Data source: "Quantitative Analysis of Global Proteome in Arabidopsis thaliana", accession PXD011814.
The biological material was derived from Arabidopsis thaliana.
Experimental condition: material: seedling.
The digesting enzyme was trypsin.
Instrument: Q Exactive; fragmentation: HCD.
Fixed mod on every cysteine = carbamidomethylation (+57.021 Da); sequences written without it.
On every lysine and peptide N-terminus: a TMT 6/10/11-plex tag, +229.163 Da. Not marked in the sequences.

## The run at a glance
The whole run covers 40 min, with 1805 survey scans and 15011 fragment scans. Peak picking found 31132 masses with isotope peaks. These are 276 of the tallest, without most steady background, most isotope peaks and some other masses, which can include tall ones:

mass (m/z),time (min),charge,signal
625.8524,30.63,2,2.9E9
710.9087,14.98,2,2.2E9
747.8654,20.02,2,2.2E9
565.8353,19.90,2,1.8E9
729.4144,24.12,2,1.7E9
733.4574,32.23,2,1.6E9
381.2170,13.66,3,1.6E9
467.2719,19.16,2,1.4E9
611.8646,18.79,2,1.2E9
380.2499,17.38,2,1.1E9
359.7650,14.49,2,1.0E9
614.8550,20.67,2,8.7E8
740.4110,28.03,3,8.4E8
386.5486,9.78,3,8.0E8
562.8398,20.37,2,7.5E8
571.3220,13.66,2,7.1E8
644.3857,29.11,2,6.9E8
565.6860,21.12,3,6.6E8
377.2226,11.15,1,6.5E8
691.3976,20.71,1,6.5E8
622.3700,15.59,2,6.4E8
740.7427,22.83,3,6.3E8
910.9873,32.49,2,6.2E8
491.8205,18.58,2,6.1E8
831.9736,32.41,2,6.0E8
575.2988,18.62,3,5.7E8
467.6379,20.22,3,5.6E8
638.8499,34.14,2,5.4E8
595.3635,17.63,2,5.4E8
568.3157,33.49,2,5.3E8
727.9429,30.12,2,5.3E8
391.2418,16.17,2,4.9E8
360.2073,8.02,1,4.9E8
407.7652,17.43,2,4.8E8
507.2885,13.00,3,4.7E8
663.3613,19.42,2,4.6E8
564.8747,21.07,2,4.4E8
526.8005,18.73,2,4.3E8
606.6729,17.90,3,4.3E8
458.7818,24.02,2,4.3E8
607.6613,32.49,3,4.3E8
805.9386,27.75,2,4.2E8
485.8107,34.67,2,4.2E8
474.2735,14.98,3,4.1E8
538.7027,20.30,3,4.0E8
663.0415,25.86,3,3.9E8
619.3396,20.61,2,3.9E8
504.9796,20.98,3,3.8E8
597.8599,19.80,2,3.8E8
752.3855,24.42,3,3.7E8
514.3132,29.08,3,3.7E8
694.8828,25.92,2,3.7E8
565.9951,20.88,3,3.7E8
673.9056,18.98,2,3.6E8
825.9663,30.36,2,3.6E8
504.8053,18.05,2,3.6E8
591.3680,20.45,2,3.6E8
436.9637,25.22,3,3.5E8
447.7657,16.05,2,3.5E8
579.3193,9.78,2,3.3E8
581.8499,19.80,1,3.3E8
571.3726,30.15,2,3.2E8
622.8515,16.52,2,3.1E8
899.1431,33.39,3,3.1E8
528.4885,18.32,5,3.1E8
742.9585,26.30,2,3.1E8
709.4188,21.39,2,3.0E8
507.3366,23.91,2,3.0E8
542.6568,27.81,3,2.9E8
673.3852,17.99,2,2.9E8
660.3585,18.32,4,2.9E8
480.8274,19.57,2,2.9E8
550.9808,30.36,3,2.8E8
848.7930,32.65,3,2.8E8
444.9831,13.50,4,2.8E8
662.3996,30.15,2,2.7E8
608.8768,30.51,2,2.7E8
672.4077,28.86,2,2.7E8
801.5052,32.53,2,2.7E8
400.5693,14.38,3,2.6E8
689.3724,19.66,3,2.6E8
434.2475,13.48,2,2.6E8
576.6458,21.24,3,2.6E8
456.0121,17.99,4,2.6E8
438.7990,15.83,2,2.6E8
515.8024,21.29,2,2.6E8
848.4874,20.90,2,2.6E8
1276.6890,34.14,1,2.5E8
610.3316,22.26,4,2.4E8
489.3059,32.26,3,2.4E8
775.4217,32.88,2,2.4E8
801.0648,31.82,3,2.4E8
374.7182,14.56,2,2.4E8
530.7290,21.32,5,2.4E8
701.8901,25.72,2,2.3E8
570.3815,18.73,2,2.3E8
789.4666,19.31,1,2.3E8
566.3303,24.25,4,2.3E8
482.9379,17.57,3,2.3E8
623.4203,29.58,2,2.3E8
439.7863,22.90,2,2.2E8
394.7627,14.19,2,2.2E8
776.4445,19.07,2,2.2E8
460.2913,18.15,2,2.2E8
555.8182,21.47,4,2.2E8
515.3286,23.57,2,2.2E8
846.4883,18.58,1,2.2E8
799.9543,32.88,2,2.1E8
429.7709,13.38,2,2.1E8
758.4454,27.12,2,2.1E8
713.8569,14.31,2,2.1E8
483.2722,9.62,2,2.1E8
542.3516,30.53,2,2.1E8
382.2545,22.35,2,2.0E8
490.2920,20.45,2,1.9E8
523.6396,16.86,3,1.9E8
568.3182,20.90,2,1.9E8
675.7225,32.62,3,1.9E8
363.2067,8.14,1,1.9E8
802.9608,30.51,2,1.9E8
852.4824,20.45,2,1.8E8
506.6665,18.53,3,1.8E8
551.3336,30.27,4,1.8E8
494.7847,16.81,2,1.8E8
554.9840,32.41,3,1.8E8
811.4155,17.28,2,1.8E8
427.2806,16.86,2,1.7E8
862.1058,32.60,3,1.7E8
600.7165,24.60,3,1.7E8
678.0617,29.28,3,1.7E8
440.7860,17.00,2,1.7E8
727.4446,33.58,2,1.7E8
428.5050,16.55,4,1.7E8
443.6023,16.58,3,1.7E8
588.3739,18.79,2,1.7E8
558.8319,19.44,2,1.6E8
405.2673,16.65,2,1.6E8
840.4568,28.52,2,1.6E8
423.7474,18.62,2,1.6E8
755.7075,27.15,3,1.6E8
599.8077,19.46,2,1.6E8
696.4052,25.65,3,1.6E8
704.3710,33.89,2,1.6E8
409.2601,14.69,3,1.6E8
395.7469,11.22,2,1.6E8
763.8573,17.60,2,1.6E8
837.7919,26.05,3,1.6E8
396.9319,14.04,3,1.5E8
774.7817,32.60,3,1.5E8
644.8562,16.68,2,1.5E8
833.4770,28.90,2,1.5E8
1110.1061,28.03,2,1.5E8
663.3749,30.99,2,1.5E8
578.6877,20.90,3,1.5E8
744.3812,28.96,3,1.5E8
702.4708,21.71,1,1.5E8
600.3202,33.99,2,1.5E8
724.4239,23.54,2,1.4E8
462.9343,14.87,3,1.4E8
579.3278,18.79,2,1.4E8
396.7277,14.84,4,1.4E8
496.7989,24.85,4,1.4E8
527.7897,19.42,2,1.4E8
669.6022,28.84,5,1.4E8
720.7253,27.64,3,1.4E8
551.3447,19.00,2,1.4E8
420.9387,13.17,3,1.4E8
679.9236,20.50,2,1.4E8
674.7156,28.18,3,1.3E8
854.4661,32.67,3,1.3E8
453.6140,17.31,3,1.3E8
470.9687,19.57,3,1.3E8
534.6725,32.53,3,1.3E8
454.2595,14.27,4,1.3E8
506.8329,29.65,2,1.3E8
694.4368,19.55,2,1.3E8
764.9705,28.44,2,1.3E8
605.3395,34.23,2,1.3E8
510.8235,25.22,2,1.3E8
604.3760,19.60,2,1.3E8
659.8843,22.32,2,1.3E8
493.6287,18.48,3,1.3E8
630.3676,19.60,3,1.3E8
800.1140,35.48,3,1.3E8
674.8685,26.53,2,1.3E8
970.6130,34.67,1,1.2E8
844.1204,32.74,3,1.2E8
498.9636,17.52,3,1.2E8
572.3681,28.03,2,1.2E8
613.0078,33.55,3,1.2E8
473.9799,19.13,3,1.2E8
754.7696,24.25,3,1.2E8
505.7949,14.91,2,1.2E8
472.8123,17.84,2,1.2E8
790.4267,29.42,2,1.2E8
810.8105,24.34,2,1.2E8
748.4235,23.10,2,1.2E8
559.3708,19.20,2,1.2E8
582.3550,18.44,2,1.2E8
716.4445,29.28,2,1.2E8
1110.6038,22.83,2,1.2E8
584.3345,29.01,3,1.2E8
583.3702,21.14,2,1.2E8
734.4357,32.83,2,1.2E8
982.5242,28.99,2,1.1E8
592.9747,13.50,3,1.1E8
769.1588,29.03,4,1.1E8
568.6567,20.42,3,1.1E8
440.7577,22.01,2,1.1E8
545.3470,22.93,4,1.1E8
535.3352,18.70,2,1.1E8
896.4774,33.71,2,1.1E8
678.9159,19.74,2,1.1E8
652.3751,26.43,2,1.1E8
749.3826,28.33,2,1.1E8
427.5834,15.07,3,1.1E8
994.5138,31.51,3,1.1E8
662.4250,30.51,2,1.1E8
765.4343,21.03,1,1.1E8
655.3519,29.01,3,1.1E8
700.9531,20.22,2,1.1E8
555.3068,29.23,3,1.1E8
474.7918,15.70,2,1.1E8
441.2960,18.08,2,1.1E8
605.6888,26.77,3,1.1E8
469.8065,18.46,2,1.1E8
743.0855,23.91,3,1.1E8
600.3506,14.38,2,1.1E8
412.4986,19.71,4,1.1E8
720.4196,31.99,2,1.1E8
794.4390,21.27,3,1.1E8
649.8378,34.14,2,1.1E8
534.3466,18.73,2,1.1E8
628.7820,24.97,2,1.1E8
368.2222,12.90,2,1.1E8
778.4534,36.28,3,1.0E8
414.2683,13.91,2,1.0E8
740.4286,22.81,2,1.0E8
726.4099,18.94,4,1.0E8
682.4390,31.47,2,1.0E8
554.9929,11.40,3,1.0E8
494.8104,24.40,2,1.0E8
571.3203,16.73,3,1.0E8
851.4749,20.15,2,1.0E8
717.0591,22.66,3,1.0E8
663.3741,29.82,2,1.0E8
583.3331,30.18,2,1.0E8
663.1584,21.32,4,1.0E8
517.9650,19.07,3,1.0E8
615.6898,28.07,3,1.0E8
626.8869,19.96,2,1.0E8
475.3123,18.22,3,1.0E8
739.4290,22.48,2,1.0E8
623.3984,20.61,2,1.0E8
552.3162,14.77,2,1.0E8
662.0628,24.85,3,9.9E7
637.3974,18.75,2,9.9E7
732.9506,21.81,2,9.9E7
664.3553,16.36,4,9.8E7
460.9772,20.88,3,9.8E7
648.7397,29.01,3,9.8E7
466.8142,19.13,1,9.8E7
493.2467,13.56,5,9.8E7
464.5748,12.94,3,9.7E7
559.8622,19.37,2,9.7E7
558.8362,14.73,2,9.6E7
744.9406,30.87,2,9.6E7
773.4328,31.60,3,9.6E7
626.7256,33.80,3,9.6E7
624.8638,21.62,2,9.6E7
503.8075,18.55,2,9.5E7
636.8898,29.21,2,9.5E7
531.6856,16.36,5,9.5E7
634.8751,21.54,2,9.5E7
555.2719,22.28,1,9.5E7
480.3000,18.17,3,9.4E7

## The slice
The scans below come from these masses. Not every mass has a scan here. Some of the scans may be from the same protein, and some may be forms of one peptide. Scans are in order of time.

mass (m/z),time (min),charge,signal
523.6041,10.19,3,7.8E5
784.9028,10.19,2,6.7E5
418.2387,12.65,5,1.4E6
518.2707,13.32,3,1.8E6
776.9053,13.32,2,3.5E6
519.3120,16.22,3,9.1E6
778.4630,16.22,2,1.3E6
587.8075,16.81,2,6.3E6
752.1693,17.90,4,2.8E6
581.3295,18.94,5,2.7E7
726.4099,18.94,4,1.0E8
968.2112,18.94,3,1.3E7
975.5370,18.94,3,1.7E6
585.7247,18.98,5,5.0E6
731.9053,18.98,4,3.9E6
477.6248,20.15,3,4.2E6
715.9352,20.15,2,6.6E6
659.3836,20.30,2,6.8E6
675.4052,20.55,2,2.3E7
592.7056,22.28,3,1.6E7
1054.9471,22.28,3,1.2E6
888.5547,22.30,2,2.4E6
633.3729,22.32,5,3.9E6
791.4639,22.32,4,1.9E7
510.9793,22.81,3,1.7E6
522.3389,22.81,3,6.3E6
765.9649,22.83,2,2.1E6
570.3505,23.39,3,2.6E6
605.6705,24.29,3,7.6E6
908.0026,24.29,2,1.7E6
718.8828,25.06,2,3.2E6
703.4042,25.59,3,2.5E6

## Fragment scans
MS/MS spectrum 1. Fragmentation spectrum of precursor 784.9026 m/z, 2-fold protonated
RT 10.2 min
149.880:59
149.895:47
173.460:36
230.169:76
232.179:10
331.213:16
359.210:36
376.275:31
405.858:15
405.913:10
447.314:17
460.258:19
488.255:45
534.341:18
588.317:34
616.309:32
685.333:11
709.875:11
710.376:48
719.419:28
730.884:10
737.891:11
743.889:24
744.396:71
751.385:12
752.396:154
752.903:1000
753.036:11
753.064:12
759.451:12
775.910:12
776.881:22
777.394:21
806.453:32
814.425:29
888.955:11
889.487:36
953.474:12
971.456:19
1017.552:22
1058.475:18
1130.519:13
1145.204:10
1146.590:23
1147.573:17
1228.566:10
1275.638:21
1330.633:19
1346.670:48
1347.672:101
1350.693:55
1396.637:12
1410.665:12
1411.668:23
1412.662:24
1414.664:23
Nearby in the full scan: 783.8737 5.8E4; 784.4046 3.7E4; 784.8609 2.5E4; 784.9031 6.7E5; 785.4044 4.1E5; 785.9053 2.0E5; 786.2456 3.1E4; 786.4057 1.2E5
Matched peaks: 376.28 (y1), 447.31 (y2), 534.34 (y3), 719.42 (y5), 806.45 (y6), 953.47 (y7), 359.21 (b1), 488.26 (b2), 616.31 (b3), 889.49 (y7-CH4SO), 1017.55 (y8-CH4SO), 1146.59 (y9-CH4SO), 971.46 (b7-CH4SO), 331.21 (a1), 460.26 (a2), 588.32 (a3), 752.90 (parent-CH4SO(2+)), 230.17 (tag ion)
Rank 1: EEQM[Oxidation]SGQSAK (very likely, 90%)
From: Glycine--tRNA ligase, mitochondrial 1 (At1g29880, O23627)

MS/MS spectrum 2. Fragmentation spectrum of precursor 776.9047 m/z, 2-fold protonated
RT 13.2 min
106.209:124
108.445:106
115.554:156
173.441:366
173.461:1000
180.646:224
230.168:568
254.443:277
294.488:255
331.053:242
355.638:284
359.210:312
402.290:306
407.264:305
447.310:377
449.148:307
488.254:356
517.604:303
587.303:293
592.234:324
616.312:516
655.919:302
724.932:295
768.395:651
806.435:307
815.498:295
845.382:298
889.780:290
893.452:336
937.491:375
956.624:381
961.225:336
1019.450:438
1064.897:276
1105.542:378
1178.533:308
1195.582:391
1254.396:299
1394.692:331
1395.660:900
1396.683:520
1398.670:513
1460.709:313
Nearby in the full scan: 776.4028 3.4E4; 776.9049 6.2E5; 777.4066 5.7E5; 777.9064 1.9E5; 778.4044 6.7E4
Relative to scan 1, the neutral mass is about 16.00 Da lighter. Shared peaks include that scan's b1, b2, b3 and y2. Moved by the same mass: that scan's y7 to 937.49.
Matched peaks: 447.31 (y2), 937.49 (y7), 359.21 (b1), 488.25 (b2), 616.31 (b3), 1019.45 (b7), 768.40 (parent-NH3(2+)), 230.17 (tag ion)
Rank 1: EEQMSGQSAK (near certain, 98%)
From: Glycine--tRNA ligase, mitochondrial 1 (At1g29880, O23627)

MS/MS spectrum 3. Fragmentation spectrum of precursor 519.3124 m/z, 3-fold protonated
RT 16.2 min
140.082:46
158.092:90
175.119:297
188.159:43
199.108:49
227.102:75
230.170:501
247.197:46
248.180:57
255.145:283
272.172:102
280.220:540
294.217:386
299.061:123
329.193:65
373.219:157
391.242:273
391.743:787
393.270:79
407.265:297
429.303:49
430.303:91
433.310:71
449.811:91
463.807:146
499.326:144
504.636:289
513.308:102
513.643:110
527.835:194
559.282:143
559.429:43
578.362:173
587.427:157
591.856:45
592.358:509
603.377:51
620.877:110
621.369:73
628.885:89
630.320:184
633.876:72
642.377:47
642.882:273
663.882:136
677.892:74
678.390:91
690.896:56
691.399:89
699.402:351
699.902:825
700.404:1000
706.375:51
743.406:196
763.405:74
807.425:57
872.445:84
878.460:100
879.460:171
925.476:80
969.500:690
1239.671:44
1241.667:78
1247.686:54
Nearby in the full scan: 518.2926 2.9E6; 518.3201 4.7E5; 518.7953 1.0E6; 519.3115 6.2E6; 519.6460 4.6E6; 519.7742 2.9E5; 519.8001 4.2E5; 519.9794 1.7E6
Matched peaks: 175.12 (y1), 272.17 (y2), 373.22 (y3), 559.28 (y5), 630.32 (y6), 743.41 (y7), 872.45 (y8), 969.50 (y9), 587.43 (b1), 294.22 (b1(2+)), 407.27 (b3(2+)), 463.81 (b4(2+)), 499.33 (b5(2+)), 527.84 (b6(2+)), 592.36 (b7(2+)), 642.88 (b8(2+)), 158.09 (y1-NH3), 255.15 (y2-NH3), 633.88 (b8-H2O(2+)), 559.43 (a1), 513.31 (parent-H2O(3+)), 199.11 (internal-TP), 227.10 (internal-PE), 230.17 (tag ion), 513.64 (parent-H2O(3+) 13C)
Rank 1: KPELAGETPR (near certain, 99%)
From: Septum site-determining protein minD homolog, chloroplastic (MIND1, Q9MBA2)

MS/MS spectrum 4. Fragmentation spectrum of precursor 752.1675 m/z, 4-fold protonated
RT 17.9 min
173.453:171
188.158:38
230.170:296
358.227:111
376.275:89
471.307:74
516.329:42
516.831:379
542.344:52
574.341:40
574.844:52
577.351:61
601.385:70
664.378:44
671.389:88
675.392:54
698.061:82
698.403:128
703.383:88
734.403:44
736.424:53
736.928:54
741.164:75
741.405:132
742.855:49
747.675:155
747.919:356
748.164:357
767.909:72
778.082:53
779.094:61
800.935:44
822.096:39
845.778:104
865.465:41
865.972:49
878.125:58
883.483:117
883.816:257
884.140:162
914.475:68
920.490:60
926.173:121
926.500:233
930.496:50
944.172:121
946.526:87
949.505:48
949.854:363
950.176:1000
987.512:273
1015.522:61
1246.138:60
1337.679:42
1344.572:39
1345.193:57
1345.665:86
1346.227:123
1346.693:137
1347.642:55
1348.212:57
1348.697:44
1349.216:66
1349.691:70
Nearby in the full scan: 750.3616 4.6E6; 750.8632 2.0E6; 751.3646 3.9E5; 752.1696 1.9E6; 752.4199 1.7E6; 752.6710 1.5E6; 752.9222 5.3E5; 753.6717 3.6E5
Matched peaks: 376.28 (y1), 675.39 (y4), 516.83 (y5(2+)), 574.34 (y6(2+)), 703.38 (y8(2+)), 767.91 (y9(2+)), 946.53 (y10(2+)), 664.38 (y11(3+)), 698.06 (y12(3+)), 779.09 (y14(3+)), 822.10 (y15(3+)), 845.78 (y16(3+)), 883.48 (y17(3+)), 358.23 (b1), 471.31 (b2), 542.34 (b3), 671.39 (b4), 914.48 (b6), 1015.52 (b7), 736.42 (b9(2+)), 800.94 (b10(2+)), 865.47 (b11(2+)), 987.51 (b13(2+)), 747.68 (parent-H2O(4+)), 747.92 (parent-NH3(4+)), 230.17 (tag ion), 574.84 (y6(2+) 13C), 736.93 (b9(2+) 13C), 748.16 (parent-NH3(4+) 13C), 865.97 (b11(2+) 13C), 883.82 (y17(3+) 13C)
Rank 1: QLAENETVKEEEDKGNQK (near certain, 99%)
From: At5g12410 (At5g12410, Q94CK1)

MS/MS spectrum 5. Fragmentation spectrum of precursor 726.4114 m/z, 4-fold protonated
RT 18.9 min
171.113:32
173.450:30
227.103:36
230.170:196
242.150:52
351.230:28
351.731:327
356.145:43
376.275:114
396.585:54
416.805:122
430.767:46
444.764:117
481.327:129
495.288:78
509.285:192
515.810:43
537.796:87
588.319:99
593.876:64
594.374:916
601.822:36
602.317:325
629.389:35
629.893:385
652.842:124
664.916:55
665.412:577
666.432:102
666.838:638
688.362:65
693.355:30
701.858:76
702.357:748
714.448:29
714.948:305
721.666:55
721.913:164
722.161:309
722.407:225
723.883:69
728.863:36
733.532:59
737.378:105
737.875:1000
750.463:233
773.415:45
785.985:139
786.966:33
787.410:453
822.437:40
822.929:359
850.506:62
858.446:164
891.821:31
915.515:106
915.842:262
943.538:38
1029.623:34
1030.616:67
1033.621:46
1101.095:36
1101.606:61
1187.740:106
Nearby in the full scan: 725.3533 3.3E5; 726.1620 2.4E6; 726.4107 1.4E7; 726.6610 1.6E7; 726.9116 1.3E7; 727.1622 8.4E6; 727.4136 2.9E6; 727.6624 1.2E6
Matched peaks: 376.28 (y1), 733.53 (y2), 416.81 (y3(2+)), 481.33 (y4(2+)), 1187.74 (y6), 594.37 (y6(2+)), 396.59 (y6(3+)), 629.89 (y7(2+)), 665.41 (y8(2+)), 714.95 (y9(2+)), 750.46 (y10(2+)), 785.99 (y11(2+)), 850.51 (y12(2+)), 943.54 (y14(2+)), 1101.10 (y17(2+)), 351.73 (b2(2+)), 444.76 (b4(2+)), 509.29 (b5(2+)), 537.80 (b6(2+)), 602.32 (b7(2+)), 666.84 (b8(2+)), 702.36 (b9(2+)), 737.88 (b10(2+)), 787.41 (b11(2+)), 822.93 (b12(2+)), 858.45 (b13(2+)), 693.36 (b9-H2O(2+)), 721.91 (parent-H2O(4+)), 722.16 (parent-NH3(4+)), 171.11 (internal-AV), 227.10 (internal-PE), 242.15 (internal-AAV), 356.15 (internal-PEE), 230.17 (tag ion), 722.41 (parent-NH3(4+) 13C), 1101.61 (y17(2+) 13C)
Rank 1: KDGEEGEEAAVAAPEEVKK (near certain, 99%)
From: Small ribosomal subunit protein eS8z (RPS8A, Q93VG5)

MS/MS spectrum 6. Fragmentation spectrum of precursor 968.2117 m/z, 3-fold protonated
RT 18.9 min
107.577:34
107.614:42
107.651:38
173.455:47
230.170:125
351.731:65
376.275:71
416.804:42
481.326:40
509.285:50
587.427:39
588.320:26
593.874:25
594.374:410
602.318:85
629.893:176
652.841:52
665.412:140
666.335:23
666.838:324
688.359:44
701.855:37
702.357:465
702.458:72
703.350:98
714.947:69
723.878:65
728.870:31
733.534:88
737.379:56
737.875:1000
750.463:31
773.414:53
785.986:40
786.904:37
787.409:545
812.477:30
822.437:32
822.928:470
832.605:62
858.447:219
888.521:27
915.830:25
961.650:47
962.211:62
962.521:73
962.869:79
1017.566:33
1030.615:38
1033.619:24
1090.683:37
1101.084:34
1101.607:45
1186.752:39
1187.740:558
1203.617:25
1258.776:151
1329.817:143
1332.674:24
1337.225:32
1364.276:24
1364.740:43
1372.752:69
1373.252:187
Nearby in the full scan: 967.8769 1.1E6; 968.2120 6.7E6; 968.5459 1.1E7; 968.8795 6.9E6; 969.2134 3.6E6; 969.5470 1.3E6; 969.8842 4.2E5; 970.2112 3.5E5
Same neutral mass as scan 5, in a different charge state and at about the same time. The peaks in common include scan 5's y6, y6(2+), y7(2+), y8(2+), y9(2+), y10(2+), y11(2+) and y17(2+).
Matched peaks: 376.28 (y1), 733.53 (y2), 832.61 (y3), 416.80 (y3(2+)), 961.65 (y4), 481.33 (y4(2+)), 1090.68 (y5), 1187.74 (y6), 594.37 (y6(2+)), 1258.78 (y7), 629.89 (y7(2+)), 1329.82 (y8), 665.41 (y8(2+)), 714.95 (y9(2+)), 750.46 (y10(2+)), 785.99 (y11(2+)), 1101.08 (y17(2+)), 587.43 (b1), 702.46 (b2), 351.73 (b2(2+)), 888.52 (b4), 1017.57 (b5), 509.29 (b5(2+)), 1203.62 (b7), 602.32 (b7(2+)), 1332.67 (b8), 666.84 (b8(2+)), 702.36 (b9(2+)), 737.88 (b10(2+)), 787.41 (b11(2+)), 822.93 (b12(2+)), 858.45 (b13(2+)), 728.87 (b10-H2O(2+)), 962.21 (parent-H2O(3+)), 812.48 (internal-PEEVK), 230.17 (tag ion)
Rank 1: KDGEEGEEAAVAAPEEVKK (near certain, 99%)
From: Small ribosomal subunit protein eS8z (RPS8A, Q93VG5)

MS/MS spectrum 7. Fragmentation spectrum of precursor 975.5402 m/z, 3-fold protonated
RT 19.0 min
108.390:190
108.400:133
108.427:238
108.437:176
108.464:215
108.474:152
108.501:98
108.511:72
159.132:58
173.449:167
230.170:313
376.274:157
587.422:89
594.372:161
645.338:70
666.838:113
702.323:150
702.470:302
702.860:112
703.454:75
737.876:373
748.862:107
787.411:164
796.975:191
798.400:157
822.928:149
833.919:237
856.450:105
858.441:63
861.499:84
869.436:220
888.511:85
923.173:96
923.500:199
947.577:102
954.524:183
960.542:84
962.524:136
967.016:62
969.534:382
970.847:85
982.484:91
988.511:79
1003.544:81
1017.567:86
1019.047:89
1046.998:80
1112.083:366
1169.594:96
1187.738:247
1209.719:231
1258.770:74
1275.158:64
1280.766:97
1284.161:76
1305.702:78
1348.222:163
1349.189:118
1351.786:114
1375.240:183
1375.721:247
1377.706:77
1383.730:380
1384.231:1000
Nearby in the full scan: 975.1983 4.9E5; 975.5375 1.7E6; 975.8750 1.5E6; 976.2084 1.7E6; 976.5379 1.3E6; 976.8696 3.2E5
Relative to scan 5, the neutral mass is about 21.98 Da heavier. The peaks in common include scan 5's b8(2+), b10(2+), b11(2+), b12(2+), b13(2+) and y1. Moved by the same mass, divided by the ion's charge: scan 5's y6 to 1209.72, y11(2+) to 796.98, y12(2+) to 861.50, y14(2+) to 954.52, y17(2+) to 1112.08.
Matched peaks: 376.27 (y1), 1209.72 (y6), 1280.77 (y7), 1351.79 (y8), 796.98 (y11(2+)), 861.50 (y12(2+)), 954.52 (y14(2+)), 1019.05 (y15(2+)), 1112.08 (y17(2+)), 1169.59 (y18(2+)), 587.42 (b1), 888.51 (b4), 1017.57 (b5), 666.84 (b8(2+)), 737.88 (b10(2+)), 787.41 (b11(2+)), 822.93 (b12(2+)), 858.44 (b13(2+)), 982.48 (b15(2+)), 1047.00 (b16(2+)), 1275.16 (b18(2+)), 969.53 (parent-H2O(3+)), 230.17 (tag ion)
Rank 1: KDGEEGEEAAVAAPEEVKK with a sodium ion in place of a proton (+21.982 Da); the site is not settled (very likely, 90%)
From: Small ribosomal subunit protein eS8z (RPS8A, Q93VG5)

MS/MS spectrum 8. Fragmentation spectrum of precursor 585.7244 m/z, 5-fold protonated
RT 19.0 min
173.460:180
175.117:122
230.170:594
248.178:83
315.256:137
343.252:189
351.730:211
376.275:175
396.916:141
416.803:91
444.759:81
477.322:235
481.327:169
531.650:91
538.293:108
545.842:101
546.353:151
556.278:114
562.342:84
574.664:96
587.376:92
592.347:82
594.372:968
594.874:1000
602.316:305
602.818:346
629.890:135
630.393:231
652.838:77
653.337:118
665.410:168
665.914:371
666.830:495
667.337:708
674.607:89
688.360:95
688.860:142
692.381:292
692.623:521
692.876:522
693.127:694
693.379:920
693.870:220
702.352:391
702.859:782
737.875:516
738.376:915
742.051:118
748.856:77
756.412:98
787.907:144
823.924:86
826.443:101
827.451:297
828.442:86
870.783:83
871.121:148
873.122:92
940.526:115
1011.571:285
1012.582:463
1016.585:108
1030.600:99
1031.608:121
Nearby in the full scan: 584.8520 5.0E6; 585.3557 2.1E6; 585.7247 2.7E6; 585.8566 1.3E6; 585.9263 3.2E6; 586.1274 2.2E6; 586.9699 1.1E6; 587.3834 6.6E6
Matched peaks: none
Rank 1: unidentified

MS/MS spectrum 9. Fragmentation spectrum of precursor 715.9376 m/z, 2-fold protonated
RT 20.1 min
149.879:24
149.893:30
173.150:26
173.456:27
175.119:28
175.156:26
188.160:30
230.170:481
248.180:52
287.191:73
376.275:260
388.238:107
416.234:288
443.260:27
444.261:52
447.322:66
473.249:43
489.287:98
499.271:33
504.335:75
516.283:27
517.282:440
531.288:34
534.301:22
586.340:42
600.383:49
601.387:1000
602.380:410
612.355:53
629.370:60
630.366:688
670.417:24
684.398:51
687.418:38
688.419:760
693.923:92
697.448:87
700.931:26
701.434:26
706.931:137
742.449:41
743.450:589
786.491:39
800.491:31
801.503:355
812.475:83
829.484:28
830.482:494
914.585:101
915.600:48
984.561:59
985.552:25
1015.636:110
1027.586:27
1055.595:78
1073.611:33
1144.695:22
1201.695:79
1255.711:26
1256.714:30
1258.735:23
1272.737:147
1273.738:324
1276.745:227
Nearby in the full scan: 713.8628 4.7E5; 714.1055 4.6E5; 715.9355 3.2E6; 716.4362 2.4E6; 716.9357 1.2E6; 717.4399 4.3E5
Matched peaks: 376.28 (y1), 504.34 (y3), 601.39 (y4), 688.42 (y5), 801.50 (y6), 914.59 (y7), 1015.64 (y8), 287.19 (b1), 416.23 (b2), 517.28 (b3), 630.37 (b4), 743.45 (b5), 830.48 (b6), 984.56 (b8), 1055.60 (b9), 499.27 (b3-H2O), 612.36 (b4-H2O), 812.48 (b6-H2O), 388.24 (a2), 489.29 (a3), 706.93 (parent-H2O(2+)), 230.17 (tag ion)
Rank 1: GETIISPGAK (near certain, 99%)
From: Protein IN CHLOROPLAST ATPASE BIOGENESIS, chloroplastic (PAB, Q94JY0)

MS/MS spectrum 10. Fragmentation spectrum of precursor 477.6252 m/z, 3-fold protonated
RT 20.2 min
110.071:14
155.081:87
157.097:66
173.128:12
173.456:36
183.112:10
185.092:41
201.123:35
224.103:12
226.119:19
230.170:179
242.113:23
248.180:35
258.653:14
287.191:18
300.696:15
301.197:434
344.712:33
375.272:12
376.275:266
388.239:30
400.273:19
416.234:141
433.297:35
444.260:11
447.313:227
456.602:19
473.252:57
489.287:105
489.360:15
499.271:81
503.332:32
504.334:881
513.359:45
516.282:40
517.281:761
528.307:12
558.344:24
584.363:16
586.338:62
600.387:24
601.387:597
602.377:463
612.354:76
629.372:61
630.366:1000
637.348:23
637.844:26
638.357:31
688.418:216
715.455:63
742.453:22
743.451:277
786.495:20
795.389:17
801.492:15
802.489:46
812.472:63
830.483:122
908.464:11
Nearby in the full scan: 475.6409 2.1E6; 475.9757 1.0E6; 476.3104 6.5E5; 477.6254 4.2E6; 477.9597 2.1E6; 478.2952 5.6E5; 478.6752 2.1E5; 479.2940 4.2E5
The same neutral mass as scan 9, in a different charge state and at about the same time. Recurring here: scan 9's b3, b4, b5, b6, y1, y3, y4 and y5.
Matched peaks: 376.28 (y1), 447.31 (y2), 504.33 (y3), 601.39 (y4), 301.20 (y4(2+)), 688.42 (y5), 344.71 (y5(2+)), 287.19 (b1), 416.23 (b2), 517.28 (b3), 630.37 (b4), 743.45 (b5), 830.48 (b6), 584.36 (y4-NH3), 499.27 (b3-H2O), 612.35 (b4-H2O), 812.47 (b6-H2O), 388.24 (a2), 489.29 (a3), 715.46 (a5), 802.49 (a6), 155.08 (internal-PG), 157.10 (internal-SP-CO), 173.13 (internal-IS-CO), 183.11 (internal-IS-H2O), 185.09 (internal-SP), 201.12 (internal-IS), 224.10 (internal-SPG-H2O), 226.12 (internal-PGA), 242.11 (internal-SPG), 230.17 (tag ion)
Rank 1: GETIISPGAK (near certain, 99%)
From: Protein IN CHLOROPLAST ATPASE BIOGENESIS, chloroplastic (PAB, Q94JY0)

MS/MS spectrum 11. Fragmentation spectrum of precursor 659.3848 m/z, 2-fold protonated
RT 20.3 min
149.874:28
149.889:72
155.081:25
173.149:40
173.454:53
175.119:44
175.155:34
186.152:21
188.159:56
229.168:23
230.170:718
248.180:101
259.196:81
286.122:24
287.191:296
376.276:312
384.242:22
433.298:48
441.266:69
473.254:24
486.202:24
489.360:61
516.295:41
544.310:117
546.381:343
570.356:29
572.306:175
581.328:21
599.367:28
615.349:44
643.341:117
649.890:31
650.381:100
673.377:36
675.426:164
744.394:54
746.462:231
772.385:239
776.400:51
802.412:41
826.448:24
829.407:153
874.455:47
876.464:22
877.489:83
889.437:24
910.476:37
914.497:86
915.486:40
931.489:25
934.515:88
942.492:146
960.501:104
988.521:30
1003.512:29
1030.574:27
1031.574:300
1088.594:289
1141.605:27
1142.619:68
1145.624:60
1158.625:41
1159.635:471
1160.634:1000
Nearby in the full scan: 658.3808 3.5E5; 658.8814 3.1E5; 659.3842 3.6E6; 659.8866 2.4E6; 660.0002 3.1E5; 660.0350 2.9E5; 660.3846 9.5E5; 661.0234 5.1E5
Matched peaks: 376.28 (y1), 489.36 (y2), 546.38 (y3), 675.43 (y4), 746.46 (y5), 934.52 (y7), 1031.57 (y8), 516.30 (y8(2+)), 287.19 (b1), 384.24 (b2), 441.27 (b3), 572.31 (b4), 643.34 (b5), 772.39 (b6), 829.41 (b7), 942.49 (b8), 259.20 (a1), 544.31 (a4), 615.35 (a5), 744.39 (a6), 914.50 (a8), 650.38 (parent-H2O(2+)), 155.08 (internal-PG), 286.12 (internal-PGM), 486.20 (internal-PGMAE), 230.17 (tag ion)
Rank 1: GPGMAEGLK (near certain, 99%)
From: 2-dehydro-3-deoxyphosphooctonate aldolase 1 (KDSA1, Q9AV97) (or a close relative)

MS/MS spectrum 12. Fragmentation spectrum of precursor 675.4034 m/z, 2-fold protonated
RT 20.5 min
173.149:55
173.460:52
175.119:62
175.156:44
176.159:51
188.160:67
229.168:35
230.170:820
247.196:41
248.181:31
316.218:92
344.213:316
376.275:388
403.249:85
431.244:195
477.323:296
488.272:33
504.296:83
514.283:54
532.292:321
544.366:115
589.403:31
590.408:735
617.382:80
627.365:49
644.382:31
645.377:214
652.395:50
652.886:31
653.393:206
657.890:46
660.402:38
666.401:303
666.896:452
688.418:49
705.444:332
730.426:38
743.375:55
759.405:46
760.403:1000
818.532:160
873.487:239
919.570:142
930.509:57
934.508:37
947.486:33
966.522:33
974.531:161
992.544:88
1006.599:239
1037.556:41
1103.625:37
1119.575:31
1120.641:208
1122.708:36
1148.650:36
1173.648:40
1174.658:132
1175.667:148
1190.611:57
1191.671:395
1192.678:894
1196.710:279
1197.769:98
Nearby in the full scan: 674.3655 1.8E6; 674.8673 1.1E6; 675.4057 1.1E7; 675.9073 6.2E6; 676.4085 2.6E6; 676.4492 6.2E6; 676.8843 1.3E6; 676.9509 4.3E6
Matched peaks: 376.28 (y1), 477.32 (y2), 590.41 (y3), 919.57 (y6), 1006.60 (y7), 344.21 (b1), 431.24 (b2), 532.29 (b3), 645.38 (b4), 760.40 (b5), 873.49 (b6), 974.53 (b7), 514.28 (b3-H2O), 627.37 (b4-H2O), 743.38 (b5-NH3), 316.22 (a1), 403.25 (a2), 504.30 (a3), 617.38 (a4), 666.40 (parent-H2O(2+)), 666.90 (parent-NH3(2+)), 230.17 (tag ion)
Rank 1: NSTIDLTK (near certain, 99%)
From: Fatty-acid-binding protein 1 (FAP1, Q9M1X2)

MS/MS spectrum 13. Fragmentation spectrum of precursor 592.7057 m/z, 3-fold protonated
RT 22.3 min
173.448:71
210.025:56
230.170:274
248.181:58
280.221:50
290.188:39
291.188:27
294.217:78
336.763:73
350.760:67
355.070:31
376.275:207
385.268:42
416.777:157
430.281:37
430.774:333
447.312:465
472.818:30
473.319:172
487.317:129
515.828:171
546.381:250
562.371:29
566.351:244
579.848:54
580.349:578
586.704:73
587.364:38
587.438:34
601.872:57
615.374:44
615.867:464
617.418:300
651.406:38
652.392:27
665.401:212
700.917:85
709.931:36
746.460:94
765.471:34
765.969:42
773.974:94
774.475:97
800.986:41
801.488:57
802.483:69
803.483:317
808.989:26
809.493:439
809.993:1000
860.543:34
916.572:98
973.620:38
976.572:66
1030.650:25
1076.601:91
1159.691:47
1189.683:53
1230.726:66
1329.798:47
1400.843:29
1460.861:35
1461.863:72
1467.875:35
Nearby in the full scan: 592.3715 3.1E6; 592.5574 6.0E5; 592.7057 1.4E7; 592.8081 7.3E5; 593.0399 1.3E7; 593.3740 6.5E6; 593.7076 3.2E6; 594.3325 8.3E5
Matched peaks: 376.28 (y1), 447.31 (y2), 546.38 (y3), 617.42 (y4), 746.46 (y5), 803.48 (y6), 916.57 (y7), 1076.60 (y8), 1189.68 (y9), 294.22 (b1(2+)), 350.76 (b2(2+)), 860.54 (b3), 430.77 (b3(2+)), 973.62 (b4), 487.32 (b4(2+)), 1030.65 (b5), 515.83 (b5(2+)), 1159.69 (b6), 580.35 (b6(2+)), 1230.73 (b7), 615.87 (b7(2+)), 1329.80 (b8), 665.40 (b8(2+)), 1400.84 (b9), 700.92 (b9(2+)), 586.70 (parent-H2O(3+)), 230.17 (tag ion)
Rank 1: KLCLGEAVAK (near certain, 99%)
From: Glycine--tRNA ligase, mitochondrial 1 (At1g29880, O23627)

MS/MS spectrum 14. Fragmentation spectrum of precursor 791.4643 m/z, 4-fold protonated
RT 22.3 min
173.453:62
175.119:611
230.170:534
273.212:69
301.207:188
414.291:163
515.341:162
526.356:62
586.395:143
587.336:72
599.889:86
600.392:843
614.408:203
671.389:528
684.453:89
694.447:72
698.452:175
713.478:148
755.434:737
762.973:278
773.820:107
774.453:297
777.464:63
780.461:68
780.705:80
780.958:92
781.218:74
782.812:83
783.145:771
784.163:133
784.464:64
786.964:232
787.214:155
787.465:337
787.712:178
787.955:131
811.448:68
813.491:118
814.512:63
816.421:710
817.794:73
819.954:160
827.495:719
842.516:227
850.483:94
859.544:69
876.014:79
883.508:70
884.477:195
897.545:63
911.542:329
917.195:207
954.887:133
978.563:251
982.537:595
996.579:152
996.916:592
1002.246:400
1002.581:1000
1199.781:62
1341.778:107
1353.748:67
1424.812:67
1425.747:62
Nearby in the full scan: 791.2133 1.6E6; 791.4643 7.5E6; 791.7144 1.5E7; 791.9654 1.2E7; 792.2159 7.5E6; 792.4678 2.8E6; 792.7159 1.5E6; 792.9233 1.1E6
Matched peaks: 175.12 (y1), 816.42 (y8), 1341.78 (y11), 671.39 (y11(2+)), 755.43 (y13(2+)), 819.95 (y14(2+)), 884.48 (y15(2+)), 982.54 (y17(2+)), 774.45 (y18(3+)), 850.48 (y20(3+)), 883.51 (y21(3+)), 917.20 (y22(3+)), 954.89 (y23(3+)), 301.21 (b1), 414.29 (b2), 515.34 (b3), 614.41 (b4), 713.48 (b5), 842.52 (b6), 1199.78 (b7), 600.39 (b7(2+)), 698.45 (b9(2+)), 762.97 (b10(2+)), 827.50 (b11(2+)), 876.01 (b12(2+)), 911.54 (b13(2+)), 783.15 (b16(3+)), 996.92 (b23(3+)), 811.45 (y14-NH3(2+)), 273.21 (a1), 786.96 (parent-H2O(4+)), 787.21 (parent-NH3(4+)), 526.36 (internal-PAK), 694.45 (internal-PAPAK), 230.17 (tag ion), 787.47 (parent-NH3(4+) 13C), 787.71 (parent-NH3(4+) 13C2)
Rank 1: ALTVVEKPVEEPAPAKPASASLDR (near certain, 99%)
From: Uncharacterized protein At3g61260 (At3g61260, Q9M2D8)

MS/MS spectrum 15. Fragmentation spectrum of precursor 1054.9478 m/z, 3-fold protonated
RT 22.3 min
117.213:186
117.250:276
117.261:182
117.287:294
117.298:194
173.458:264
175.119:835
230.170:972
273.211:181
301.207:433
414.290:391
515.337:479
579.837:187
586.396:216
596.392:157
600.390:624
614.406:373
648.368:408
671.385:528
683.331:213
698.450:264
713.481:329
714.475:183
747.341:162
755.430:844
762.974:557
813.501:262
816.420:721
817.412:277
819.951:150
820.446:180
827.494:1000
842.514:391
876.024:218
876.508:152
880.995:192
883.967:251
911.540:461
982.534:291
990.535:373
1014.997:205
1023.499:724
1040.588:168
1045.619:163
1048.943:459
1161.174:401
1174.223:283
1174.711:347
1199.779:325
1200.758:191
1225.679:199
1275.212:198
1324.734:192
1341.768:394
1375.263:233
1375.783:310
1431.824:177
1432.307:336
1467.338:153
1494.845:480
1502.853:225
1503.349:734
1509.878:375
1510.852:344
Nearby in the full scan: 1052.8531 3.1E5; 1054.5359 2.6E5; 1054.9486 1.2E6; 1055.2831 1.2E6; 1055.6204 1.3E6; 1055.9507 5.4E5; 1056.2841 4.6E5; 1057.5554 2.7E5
The same neutral mass as scan 14, in a different charge state and at about the same time. Recurring here: scan 14's b13(2+), y1, y8, y11, y11(2+), y13(2+), y14(2+) and y17(2+).
Matched peaks: 175.12 (y1), 816.42 (y8), 1341.77 (y11), 671.39 (y11(2+)), 755.43 (y13(2+)), 819.95 (y14(2+)), 982.53 (y17(2+)), 1161.17 (y18(2+)), 1225.68 (y19(2+)), 1275.21 (y20(2+)), 1324.73 (y21(2+)), 1375.26 (y22(2+)), 1431.82 (y23(2+)), 301.21 (b1), 414.29 (b2), 515.34 (b3), 614.41 (b4), 713.48 (b5), 842.51 (b6), 1199.78 (b7), 600.39 (b7(2+)), 698.45 (b9(2+)), 762.97 (b10(2+)), 827.49 (b11(2+)), 876.02 (b12(2+)), 911.54 (b13(2+)), 1174.22 (b16(2+)), 1494.85 (b23(2+)), 596.39 (b4-H2O), 273.21 (a1), 1048.94 (parent-H2O(3+)), 230.17 (tag ion), 820.45 (y14(2+) 13C)
Rank 1: ALTVVEKPVEEPAPAKPASASLDR (near certain, 99%)
From: Uncharacterized protein At3g61260 (At3g61260, Q9M2D8)

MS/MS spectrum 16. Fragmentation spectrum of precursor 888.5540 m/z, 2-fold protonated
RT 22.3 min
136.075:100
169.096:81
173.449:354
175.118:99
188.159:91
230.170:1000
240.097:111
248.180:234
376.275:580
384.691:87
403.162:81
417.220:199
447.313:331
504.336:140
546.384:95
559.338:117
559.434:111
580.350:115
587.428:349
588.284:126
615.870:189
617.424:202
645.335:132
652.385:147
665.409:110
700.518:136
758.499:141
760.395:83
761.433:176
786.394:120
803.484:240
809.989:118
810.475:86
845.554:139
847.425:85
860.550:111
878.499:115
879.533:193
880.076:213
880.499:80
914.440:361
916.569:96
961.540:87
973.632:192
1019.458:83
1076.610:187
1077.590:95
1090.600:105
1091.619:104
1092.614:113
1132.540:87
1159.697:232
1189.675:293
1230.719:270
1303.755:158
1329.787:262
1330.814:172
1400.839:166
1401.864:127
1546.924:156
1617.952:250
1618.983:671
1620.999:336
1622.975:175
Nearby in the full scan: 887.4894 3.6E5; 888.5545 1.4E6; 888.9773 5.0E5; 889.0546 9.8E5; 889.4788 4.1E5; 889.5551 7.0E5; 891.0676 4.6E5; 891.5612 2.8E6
The same neutral mass as scan 13, at another charge and at about the same time. The peaks in common include scan 13's y1, y2, y3, y4, y6, y7, y8 and y9.
Matched peaks: 376.28 (y1), 447.31 (y2), 546.38 (y3), 617.42 (y4), 803.48 (y6), 916.57 (y7), 1076.61 (y8), 1189.68 (y9), 587.43 (b1), 700.52 (b2), 860.55 (b3), 973.63 (b4), 1159.70 (b6), 580.35 (b6(2+)), 1230.72 (b7), 615.87 (b7(2+)), 1329.79 (b8), 665.41 (b8(2+)), 1400.84 (b9), 559.43 (a1), 879.53 (parent-H2O(2+)), 230.17 (tag ion)
Rank 1: KLCLGEAVAK (near certain, 99%)
From: Glycine--tRNA ligase, mitochondrial 1 (At1g29880, O23627)

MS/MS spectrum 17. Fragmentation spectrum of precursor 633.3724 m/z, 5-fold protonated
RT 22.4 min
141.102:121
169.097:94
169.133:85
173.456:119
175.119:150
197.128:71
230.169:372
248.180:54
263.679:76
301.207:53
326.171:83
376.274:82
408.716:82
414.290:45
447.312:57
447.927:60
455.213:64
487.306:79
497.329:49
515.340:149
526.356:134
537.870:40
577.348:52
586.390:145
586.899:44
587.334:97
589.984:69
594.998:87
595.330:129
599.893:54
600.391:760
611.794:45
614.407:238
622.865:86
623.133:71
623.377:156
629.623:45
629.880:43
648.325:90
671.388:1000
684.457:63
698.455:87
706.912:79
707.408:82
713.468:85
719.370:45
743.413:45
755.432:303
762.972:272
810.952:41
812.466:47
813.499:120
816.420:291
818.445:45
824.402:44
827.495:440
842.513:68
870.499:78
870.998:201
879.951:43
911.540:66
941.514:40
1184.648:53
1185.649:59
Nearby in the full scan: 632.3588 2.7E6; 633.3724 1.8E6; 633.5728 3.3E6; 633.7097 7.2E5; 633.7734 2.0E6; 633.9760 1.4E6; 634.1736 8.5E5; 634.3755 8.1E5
Same neutral mass as scan 14, at another charge and at about the same time. The peaks in common include that scan's b9(2+), b10(2+), b11(2+), b13(2+), y1, y8, y11(2+) and y13(2+).
Matched peaks: 175.12 (y1), 648.33 (y6), 719.37 (y7), 816.42 (y8), 408.72 (y8(2+)), 622.87 (y10(2+)), 671.39 (y11(2+)), 447.93 (y11(3+)), 706.91 (y12(2+)), 755.43 (y13(2+)), 589.98 (y15(3+)), 301.21 (b1), 414.29 (b2), 515.34 (b3), 614.41 (b4), 713.47 (b5), 842.51 (b6), 600.39 (b7(2+)), 698.46 (b9(2+)), 762.97 (b10(2+)), 827.50 (b11(2+)), 911.54 (b13(2+)), 810.95 (y14-H2O(2+)), 497.33 (b3-H2O), 141.10 (internal-PA-CO), 169.10 (internal-PA), 169.13 (internal-PV-CO), 197.13 (internal-PV), 326.17 (internal-PVE), 455.21 (internal-PVEE), 487.31 (internal-EK), 526.36 (internal-PAK), 230.17 (tag ion), 707.41 (y12(2+) 13C)
Rank 1: ALTVVEKPVEEPAPAKPASASLDR (near certain, 99%)
From: Uncharacterized protein At3g61260 (At3g61260, Q9M2D8)

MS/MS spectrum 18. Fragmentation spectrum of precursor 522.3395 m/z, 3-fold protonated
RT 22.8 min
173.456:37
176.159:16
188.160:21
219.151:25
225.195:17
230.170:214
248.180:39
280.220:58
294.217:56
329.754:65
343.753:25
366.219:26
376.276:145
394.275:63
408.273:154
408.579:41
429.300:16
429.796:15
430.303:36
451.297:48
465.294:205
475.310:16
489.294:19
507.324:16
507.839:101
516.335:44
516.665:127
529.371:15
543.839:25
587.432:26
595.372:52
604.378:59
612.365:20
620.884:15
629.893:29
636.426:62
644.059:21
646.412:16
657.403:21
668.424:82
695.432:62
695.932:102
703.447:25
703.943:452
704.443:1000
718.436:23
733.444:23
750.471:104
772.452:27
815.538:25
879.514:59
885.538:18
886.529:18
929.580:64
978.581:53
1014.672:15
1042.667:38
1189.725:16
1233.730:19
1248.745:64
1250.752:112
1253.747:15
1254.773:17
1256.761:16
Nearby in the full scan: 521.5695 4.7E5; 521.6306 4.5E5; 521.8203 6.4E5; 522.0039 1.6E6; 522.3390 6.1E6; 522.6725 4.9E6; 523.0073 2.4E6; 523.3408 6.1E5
Matched peaks: 376.28 (y1), 636.43 (y3), 750.47 (y4), 879.51 (y5), 978.58 (y6), 587.43 (b1), 294.22 (b1(2+)), 343.75 (b2(2+)), 815.54 (b3), 408.27 (b3(2+)), 929.58 (b4), 465.29 (b4(2+)), 1042.67 (b5), 1189.73 (b6), 595.37 (b6(2+)), 733.44 (y4-NH3), 1014.67 (a5), 516.34 (parent-H2O(3+)), 516.67 (parent-NH3(3+)), 230.17 (tag ion)
Rank 1: KVENIFK (near certain, 99%)
From: DEAD-box ATP-dependent RNA helicase 50 (RH50, Q8GUG7)

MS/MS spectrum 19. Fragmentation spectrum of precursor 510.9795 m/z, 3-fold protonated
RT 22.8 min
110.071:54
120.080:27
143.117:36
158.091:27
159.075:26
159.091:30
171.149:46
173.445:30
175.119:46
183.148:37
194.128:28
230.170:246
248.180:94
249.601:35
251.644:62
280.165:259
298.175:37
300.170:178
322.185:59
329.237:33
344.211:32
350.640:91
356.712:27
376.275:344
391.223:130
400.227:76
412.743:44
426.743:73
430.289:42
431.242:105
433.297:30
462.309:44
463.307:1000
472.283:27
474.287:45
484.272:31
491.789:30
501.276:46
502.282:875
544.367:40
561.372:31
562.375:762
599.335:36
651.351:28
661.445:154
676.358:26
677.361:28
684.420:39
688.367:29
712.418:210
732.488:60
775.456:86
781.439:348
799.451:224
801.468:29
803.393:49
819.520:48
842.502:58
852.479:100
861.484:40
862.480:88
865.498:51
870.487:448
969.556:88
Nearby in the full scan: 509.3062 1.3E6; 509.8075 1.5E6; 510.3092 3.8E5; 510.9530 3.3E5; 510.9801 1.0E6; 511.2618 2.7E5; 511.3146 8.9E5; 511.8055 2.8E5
Matched peaks: 376.28 (y1), 463.31 (y2), 562.38 (y3), 661.45 (y4), 732.49 (y5), 819.52 (y6), 344.21 (b1), 431.24 (b2), 502.28 (b3), 599.34 (b4), 712.42 (b5), 799.45 (b6), 870.49 (b7), 969.56 (b8), 544.37 (y3-H2O), 484.27 (b3-H2O), 781.44 (b6-H2O), 852.48 (b7-H2O), 474.29 (a3), 684.42 (a5), 159.08 (internal-SA), 280.17 (internal-PLS-H2O), 298.18 (internal-PLS), 230.17 (tag ion)
Rank 1: NSAPLSAVVSK (near certain, 99%)
From: rRNA methyltransferase 1, mitochondrial (At2g19870, Q8W497)

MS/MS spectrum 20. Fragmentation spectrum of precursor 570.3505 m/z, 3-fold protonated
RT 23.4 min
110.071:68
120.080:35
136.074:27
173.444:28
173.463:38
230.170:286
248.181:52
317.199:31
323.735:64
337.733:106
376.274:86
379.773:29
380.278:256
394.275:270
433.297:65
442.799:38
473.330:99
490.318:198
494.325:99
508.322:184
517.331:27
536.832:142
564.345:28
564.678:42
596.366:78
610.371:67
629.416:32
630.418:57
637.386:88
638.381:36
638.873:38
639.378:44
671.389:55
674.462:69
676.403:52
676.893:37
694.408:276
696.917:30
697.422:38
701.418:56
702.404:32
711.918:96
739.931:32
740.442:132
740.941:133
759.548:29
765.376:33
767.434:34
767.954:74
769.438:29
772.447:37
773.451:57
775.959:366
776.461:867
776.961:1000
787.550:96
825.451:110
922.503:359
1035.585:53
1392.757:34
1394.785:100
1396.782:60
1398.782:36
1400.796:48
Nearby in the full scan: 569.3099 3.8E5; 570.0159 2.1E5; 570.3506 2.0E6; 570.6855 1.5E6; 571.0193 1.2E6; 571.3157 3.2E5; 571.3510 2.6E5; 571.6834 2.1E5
Matched peaks: 376.27 (y1), 433.30 (y2), 490.32 (y3), 637.39 (y4), 694.41 (y5), 825.45 (y6), 922.50 (y7), 1035.59 (y8), 696.92 (y9(2+)), 317.20 (b1), 674.46 (b2), 337.73 (b2(2+)), 787.55 (b3), 394.28 (b3(2+)), 442.80 (b4(2+)), 508.32 (b5(2+)), 536.83 (b6(2+)), 610.37 (b7(2+)), 638.87 (b8(2+)), 759.55 (a3), 564.35 (parent-H2O(3+)), 564.68 (parent-NH3(3+)), 120.08 (immonium F), 230.17 (tag ion), 639.38 (b8(2+) 13C), 697.42 (y9(2+) 13C)
Rank 1: SKLPMGFGGK (near certain, 99%)
From: Septum site-determining protein minD homolog, chloroplastic (MIND1, Q9MBA2)

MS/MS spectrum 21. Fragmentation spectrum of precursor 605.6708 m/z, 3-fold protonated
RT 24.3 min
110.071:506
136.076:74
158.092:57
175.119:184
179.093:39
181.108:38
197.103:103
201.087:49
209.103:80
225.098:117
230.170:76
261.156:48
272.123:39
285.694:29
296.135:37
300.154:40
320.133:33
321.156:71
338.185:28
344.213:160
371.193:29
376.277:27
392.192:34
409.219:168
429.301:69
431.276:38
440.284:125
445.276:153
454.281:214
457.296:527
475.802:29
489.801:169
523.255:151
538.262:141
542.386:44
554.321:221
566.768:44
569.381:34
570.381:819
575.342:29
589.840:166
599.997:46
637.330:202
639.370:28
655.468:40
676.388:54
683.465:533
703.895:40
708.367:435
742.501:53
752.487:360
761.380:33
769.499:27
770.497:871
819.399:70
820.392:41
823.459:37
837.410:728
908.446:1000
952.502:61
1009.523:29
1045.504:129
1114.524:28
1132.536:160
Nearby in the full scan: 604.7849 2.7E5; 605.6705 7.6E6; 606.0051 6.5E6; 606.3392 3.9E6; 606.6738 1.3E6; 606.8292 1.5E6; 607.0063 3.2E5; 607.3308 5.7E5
Matched peaks: 175.12 (y1), 338.19 (y2), 409.22 (y3), 538.26 (y4), 637.33 (y5), 708.37 (y6), 837.41 (y7), 908.45 (y8), 1045.50 (y9), 523.26 (y9(2+)), 1132.54 (y10), 566.77 (y10(2+)), 344.21 (b1), 457.30 (b2), 570.38 (b3), 683.47 (b4), 770.50 (b5), 454.28 (b6(2+)), 489.80 (b7(2+)), 554.32 (b8(2+)), 589.84 (b9(2+)), 639.37 (b10(2+)), 703.90 (b11(2+)), 158.09 (y1-NH3), 321.16 (y2-NH3), 392.19 (y3-NH3), 819.40 (y7-H2O), 1114.52 (y10-H2O), 752.49 (b5-H2O), 445.28 (b6-H2O(2+)), 429.30 (a2), 542.39 (a3), 655.47 (a4), 742.50 (a5), 600.00 (parent-NH3(3+)), 181.11 (internal-HA-CO), 197.10 (internal-SH-CO), 201.09 (internal-AE), 209.10 (internal-HA), 225.10 (internal-SH), 272.12 (internal-AEA), 296.14 (internal-SHA), 300.15 (internal-EAV), 371.19 (internal-AEAV), 110.07 (immonium H), 136.08 (immonium Y), 230.17 (tag ion)
Rank 1: NLLISHAEAVEAYR (near certain, 99%)
From: Beta-glucosidase 23 (BGLU23, Q9SR37)

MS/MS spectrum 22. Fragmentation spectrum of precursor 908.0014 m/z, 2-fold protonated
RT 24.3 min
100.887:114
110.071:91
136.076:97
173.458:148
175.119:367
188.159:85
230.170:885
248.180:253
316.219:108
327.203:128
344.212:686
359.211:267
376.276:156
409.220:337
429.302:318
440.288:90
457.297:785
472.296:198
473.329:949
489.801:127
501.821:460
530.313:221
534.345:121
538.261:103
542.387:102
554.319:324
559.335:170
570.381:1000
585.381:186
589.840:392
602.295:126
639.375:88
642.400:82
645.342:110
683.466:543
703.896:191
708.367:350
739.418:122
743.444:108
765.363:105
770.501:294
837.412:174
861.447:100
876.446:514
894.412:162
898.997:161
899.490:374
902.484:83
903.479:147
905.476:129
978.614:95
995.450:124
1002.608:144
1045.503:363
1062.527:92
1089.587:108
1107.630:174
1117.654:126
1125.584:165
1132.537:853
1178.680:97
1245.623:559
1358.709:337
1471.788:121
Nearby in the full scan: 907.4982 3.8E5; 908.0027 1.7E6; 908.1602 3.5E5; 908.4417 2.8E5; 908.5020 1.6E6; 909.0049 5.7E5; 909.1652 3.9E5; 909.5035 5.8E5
Same neutral mass as scan 21, in a different charge state and at about the same time. Recurring here: scan 21's b11(2+), y1, y3, y4, y6, y7, y9 and y10.
Matched peaks: 175.12 (y1), 409.22 (y3), 538.26 (y4), 708.37 (y6), 837.41 (y7), 1045.50 (y9), 1132.54 (y10), 1245.62 (y11), 1358.71 (y12), 1471.79 (y13), 344.21 (b1), 457.30 (b2), 570.38 (b3), 683.47 (b4), 770.50 (b5), 489.80 (b7(2+)), 1107.63 (b8), 554.32 (b8(2+)), 1178.68 (b9), 589.84 (b9(2+)), 639.38 (b10(2+)), 703.90 (b11(2+)), 739.42 (b12(2+)), 316.22 (a1), 429.30 (a2), 542.39 (a3), 899.00 (parent-H2O(2+)), 899.49 (parent-NH3(2+)), 110.07 (immonium H), 136.08 (immonium Y), 230.17 (tag ion)
Rank 1: NLLISHAEAVEAYR (near certain, 99%)
From: Beta-glucosidase 23 (BGLU23, Q9SR37)

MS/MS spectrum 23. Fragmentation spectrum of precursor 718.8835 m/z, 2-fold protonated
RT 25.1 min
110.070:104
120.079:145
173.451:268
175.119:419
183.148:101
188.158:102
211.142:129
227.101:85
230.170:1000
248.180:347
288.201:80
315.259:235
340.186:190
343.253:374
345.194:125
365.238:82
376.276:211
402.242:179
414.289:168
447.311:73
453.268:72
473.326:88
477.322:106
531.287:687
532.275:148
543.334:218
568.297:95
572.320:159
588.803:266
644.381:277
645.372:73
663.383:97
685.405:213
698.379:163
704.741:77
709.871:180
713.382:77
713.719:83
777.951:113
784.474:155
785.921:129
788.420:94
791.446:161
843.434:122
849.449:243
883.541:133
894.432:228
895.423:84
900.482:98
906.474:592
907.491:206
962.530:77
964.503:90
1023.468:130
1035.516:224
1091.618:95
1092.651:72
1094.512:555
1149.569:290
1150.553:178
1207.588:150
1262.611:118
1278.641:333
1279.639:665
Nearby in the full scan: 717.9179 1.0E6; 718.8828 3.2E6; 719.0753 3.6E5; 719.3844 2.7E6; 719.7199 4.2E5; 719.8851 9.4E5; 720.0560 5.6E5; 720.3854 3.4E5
Matched peaks: 175.12 (y1), 288.20 (y2), 402.24 (y3), 531.29 (y4), 894.43 (y7), 1023.47 (y8), 1094.51 (y9), 343.25 (b1), 414.29 (b2), 543.33 (b3), 644.38 (b4), 791.45 (b5), 906.47 (b6), 1035.52 (b7), 1149.57 (b8), 315.26 (a1), 709.87 (parent-H2O(2+)), 120.08 (immonium F), 230.17 (tag ion)
Rank 1: IAETFDENIR (near certain, 99%)
From: Inactive LRR receptor-like serine/threonine-protein kinase BIR2 (BIR2, Q9LSI9)

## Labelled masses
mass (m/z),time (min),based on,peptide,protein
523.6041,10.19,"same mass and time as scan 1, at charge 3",EEQM[Oxidation]SGQSAK,At1g29880
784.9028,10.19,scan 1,EEQM[Oxidation]SGQSAK,At1g29880
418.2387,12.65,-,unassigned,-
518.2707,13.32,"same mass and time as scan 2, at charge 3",EEQMSGQSAK,At1g29880
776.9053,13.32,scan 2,EEQMSGQSAK,At1g29880
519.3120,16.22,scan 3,KPELAGETPR,MIND1
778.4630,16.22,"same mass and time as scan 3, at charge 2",KPELAGETPR,MIND1
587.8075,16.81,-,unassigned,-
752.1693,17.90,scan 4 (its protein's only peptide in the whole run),QLAENETVKEEEDKGNQK,At5g12410 (Q94CK1) (rests on one peptide)
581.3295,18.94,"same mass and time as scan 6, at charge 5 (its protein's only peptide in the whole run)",KDGEEGEEAAVAAPEEVKK,RPS8A (rests on one peptide)
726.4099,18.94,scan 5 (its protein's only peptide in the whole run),KDGEEGEEAAVAAPEEVKK,RPS8A (rests on one peptide)
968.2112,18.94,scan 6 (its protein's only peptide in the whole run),KDGEEGEEAAVAAPEEVKK,RPS8A (rests on one peptide)
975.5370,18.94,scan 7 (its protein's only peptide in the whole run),"KDGEEGEEAAVAAPEEVKK and a sodium ion in place of a proton (+21.982 Da), position not fixed by the fragments",RPS8A (rests on one peptide)
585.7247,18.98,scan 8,unassigned,-
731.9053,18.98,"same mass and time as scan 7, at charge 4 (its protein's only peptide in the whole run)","KDGEEGEEAAVAAPEEVKK, carrying a sodium ion in place of a proton (+21.982 Da) at an undetermined site",RPS8A (rests on one peptide)
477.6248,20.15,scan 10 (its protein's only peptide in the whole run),GETIISPGAK,PAB (rests on one peptide)
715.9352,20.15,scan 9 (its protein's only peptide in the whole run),GETIISPGAK,PAB (rests on one peptide)
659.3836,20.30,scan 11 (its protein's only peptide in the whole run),GPGMAEGLK,KDSA1 (or a close relative) (rests on one peptide)
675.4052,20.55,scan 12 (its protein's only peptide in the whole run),NSTIDLTK,FAP1 (rests on one peptide)
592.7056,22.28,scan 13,KLCLGEAVAK,At1g29880
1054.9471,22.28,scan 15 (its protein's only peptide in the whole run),ALTVVEKPVEEPAPAKPASASLDR,At3g61260 (rests on one peptide)
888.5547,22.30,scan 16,KLCLGEAVAK,At1g29880
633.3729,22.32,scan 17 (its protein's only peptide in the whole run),ALTVVEKPVEEPAPAKPASASLDR,At3g61260 (rests on one peptide)
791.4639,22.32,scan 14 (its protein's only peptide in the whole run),ALTVVEKPVEEPAPAKPASASLDR,At3g61260 (rests on one peptide)
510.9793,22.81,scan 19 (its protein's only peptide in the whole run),NSAPLSAVVSK,"rRNA methyltransferase 1, mitochondrial (Q8W497) (rests on one peptide)"
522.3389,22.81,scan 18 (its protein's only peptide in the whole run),KVENIFK,RH50 (rests on one peptide)
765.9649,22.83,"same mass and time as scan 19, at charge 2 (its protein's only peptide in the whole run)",NSAPLSAVVSK,"rRNA methyltransferase 1, mitochondrial (Q8W497) (rests on one peptide)"
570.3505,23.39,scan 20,SKLPMGFGGK,MIND1
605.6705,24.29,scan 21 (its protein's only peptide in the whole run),NLLISHAEAVEAYR,BGLU23 (rests on one peptide)
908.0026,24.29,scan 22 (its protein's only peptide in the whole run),NLLISHAEAVEAYR,BGLU23 (rests on one peptide)
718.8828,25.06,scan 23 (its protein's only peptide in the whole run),IAETFDENIR,BIR2 (rests on one peptide)
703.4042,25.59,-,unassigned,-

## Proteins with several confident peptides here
- Scans 1, 2, 13 and 16: 2 peptides of Glycine--tRNA ligase, mitochondrial 1 (At1g29880, O23627). These scans cover residues 376-395 of its 729 residues.
- Scans 3 and 20: 2 peptides of Septum site-determining protein minD homolog, chloroplastic (MIND1, Q9MBA2). These scans cover residues 50-59 and 149-158 of its 326 residues.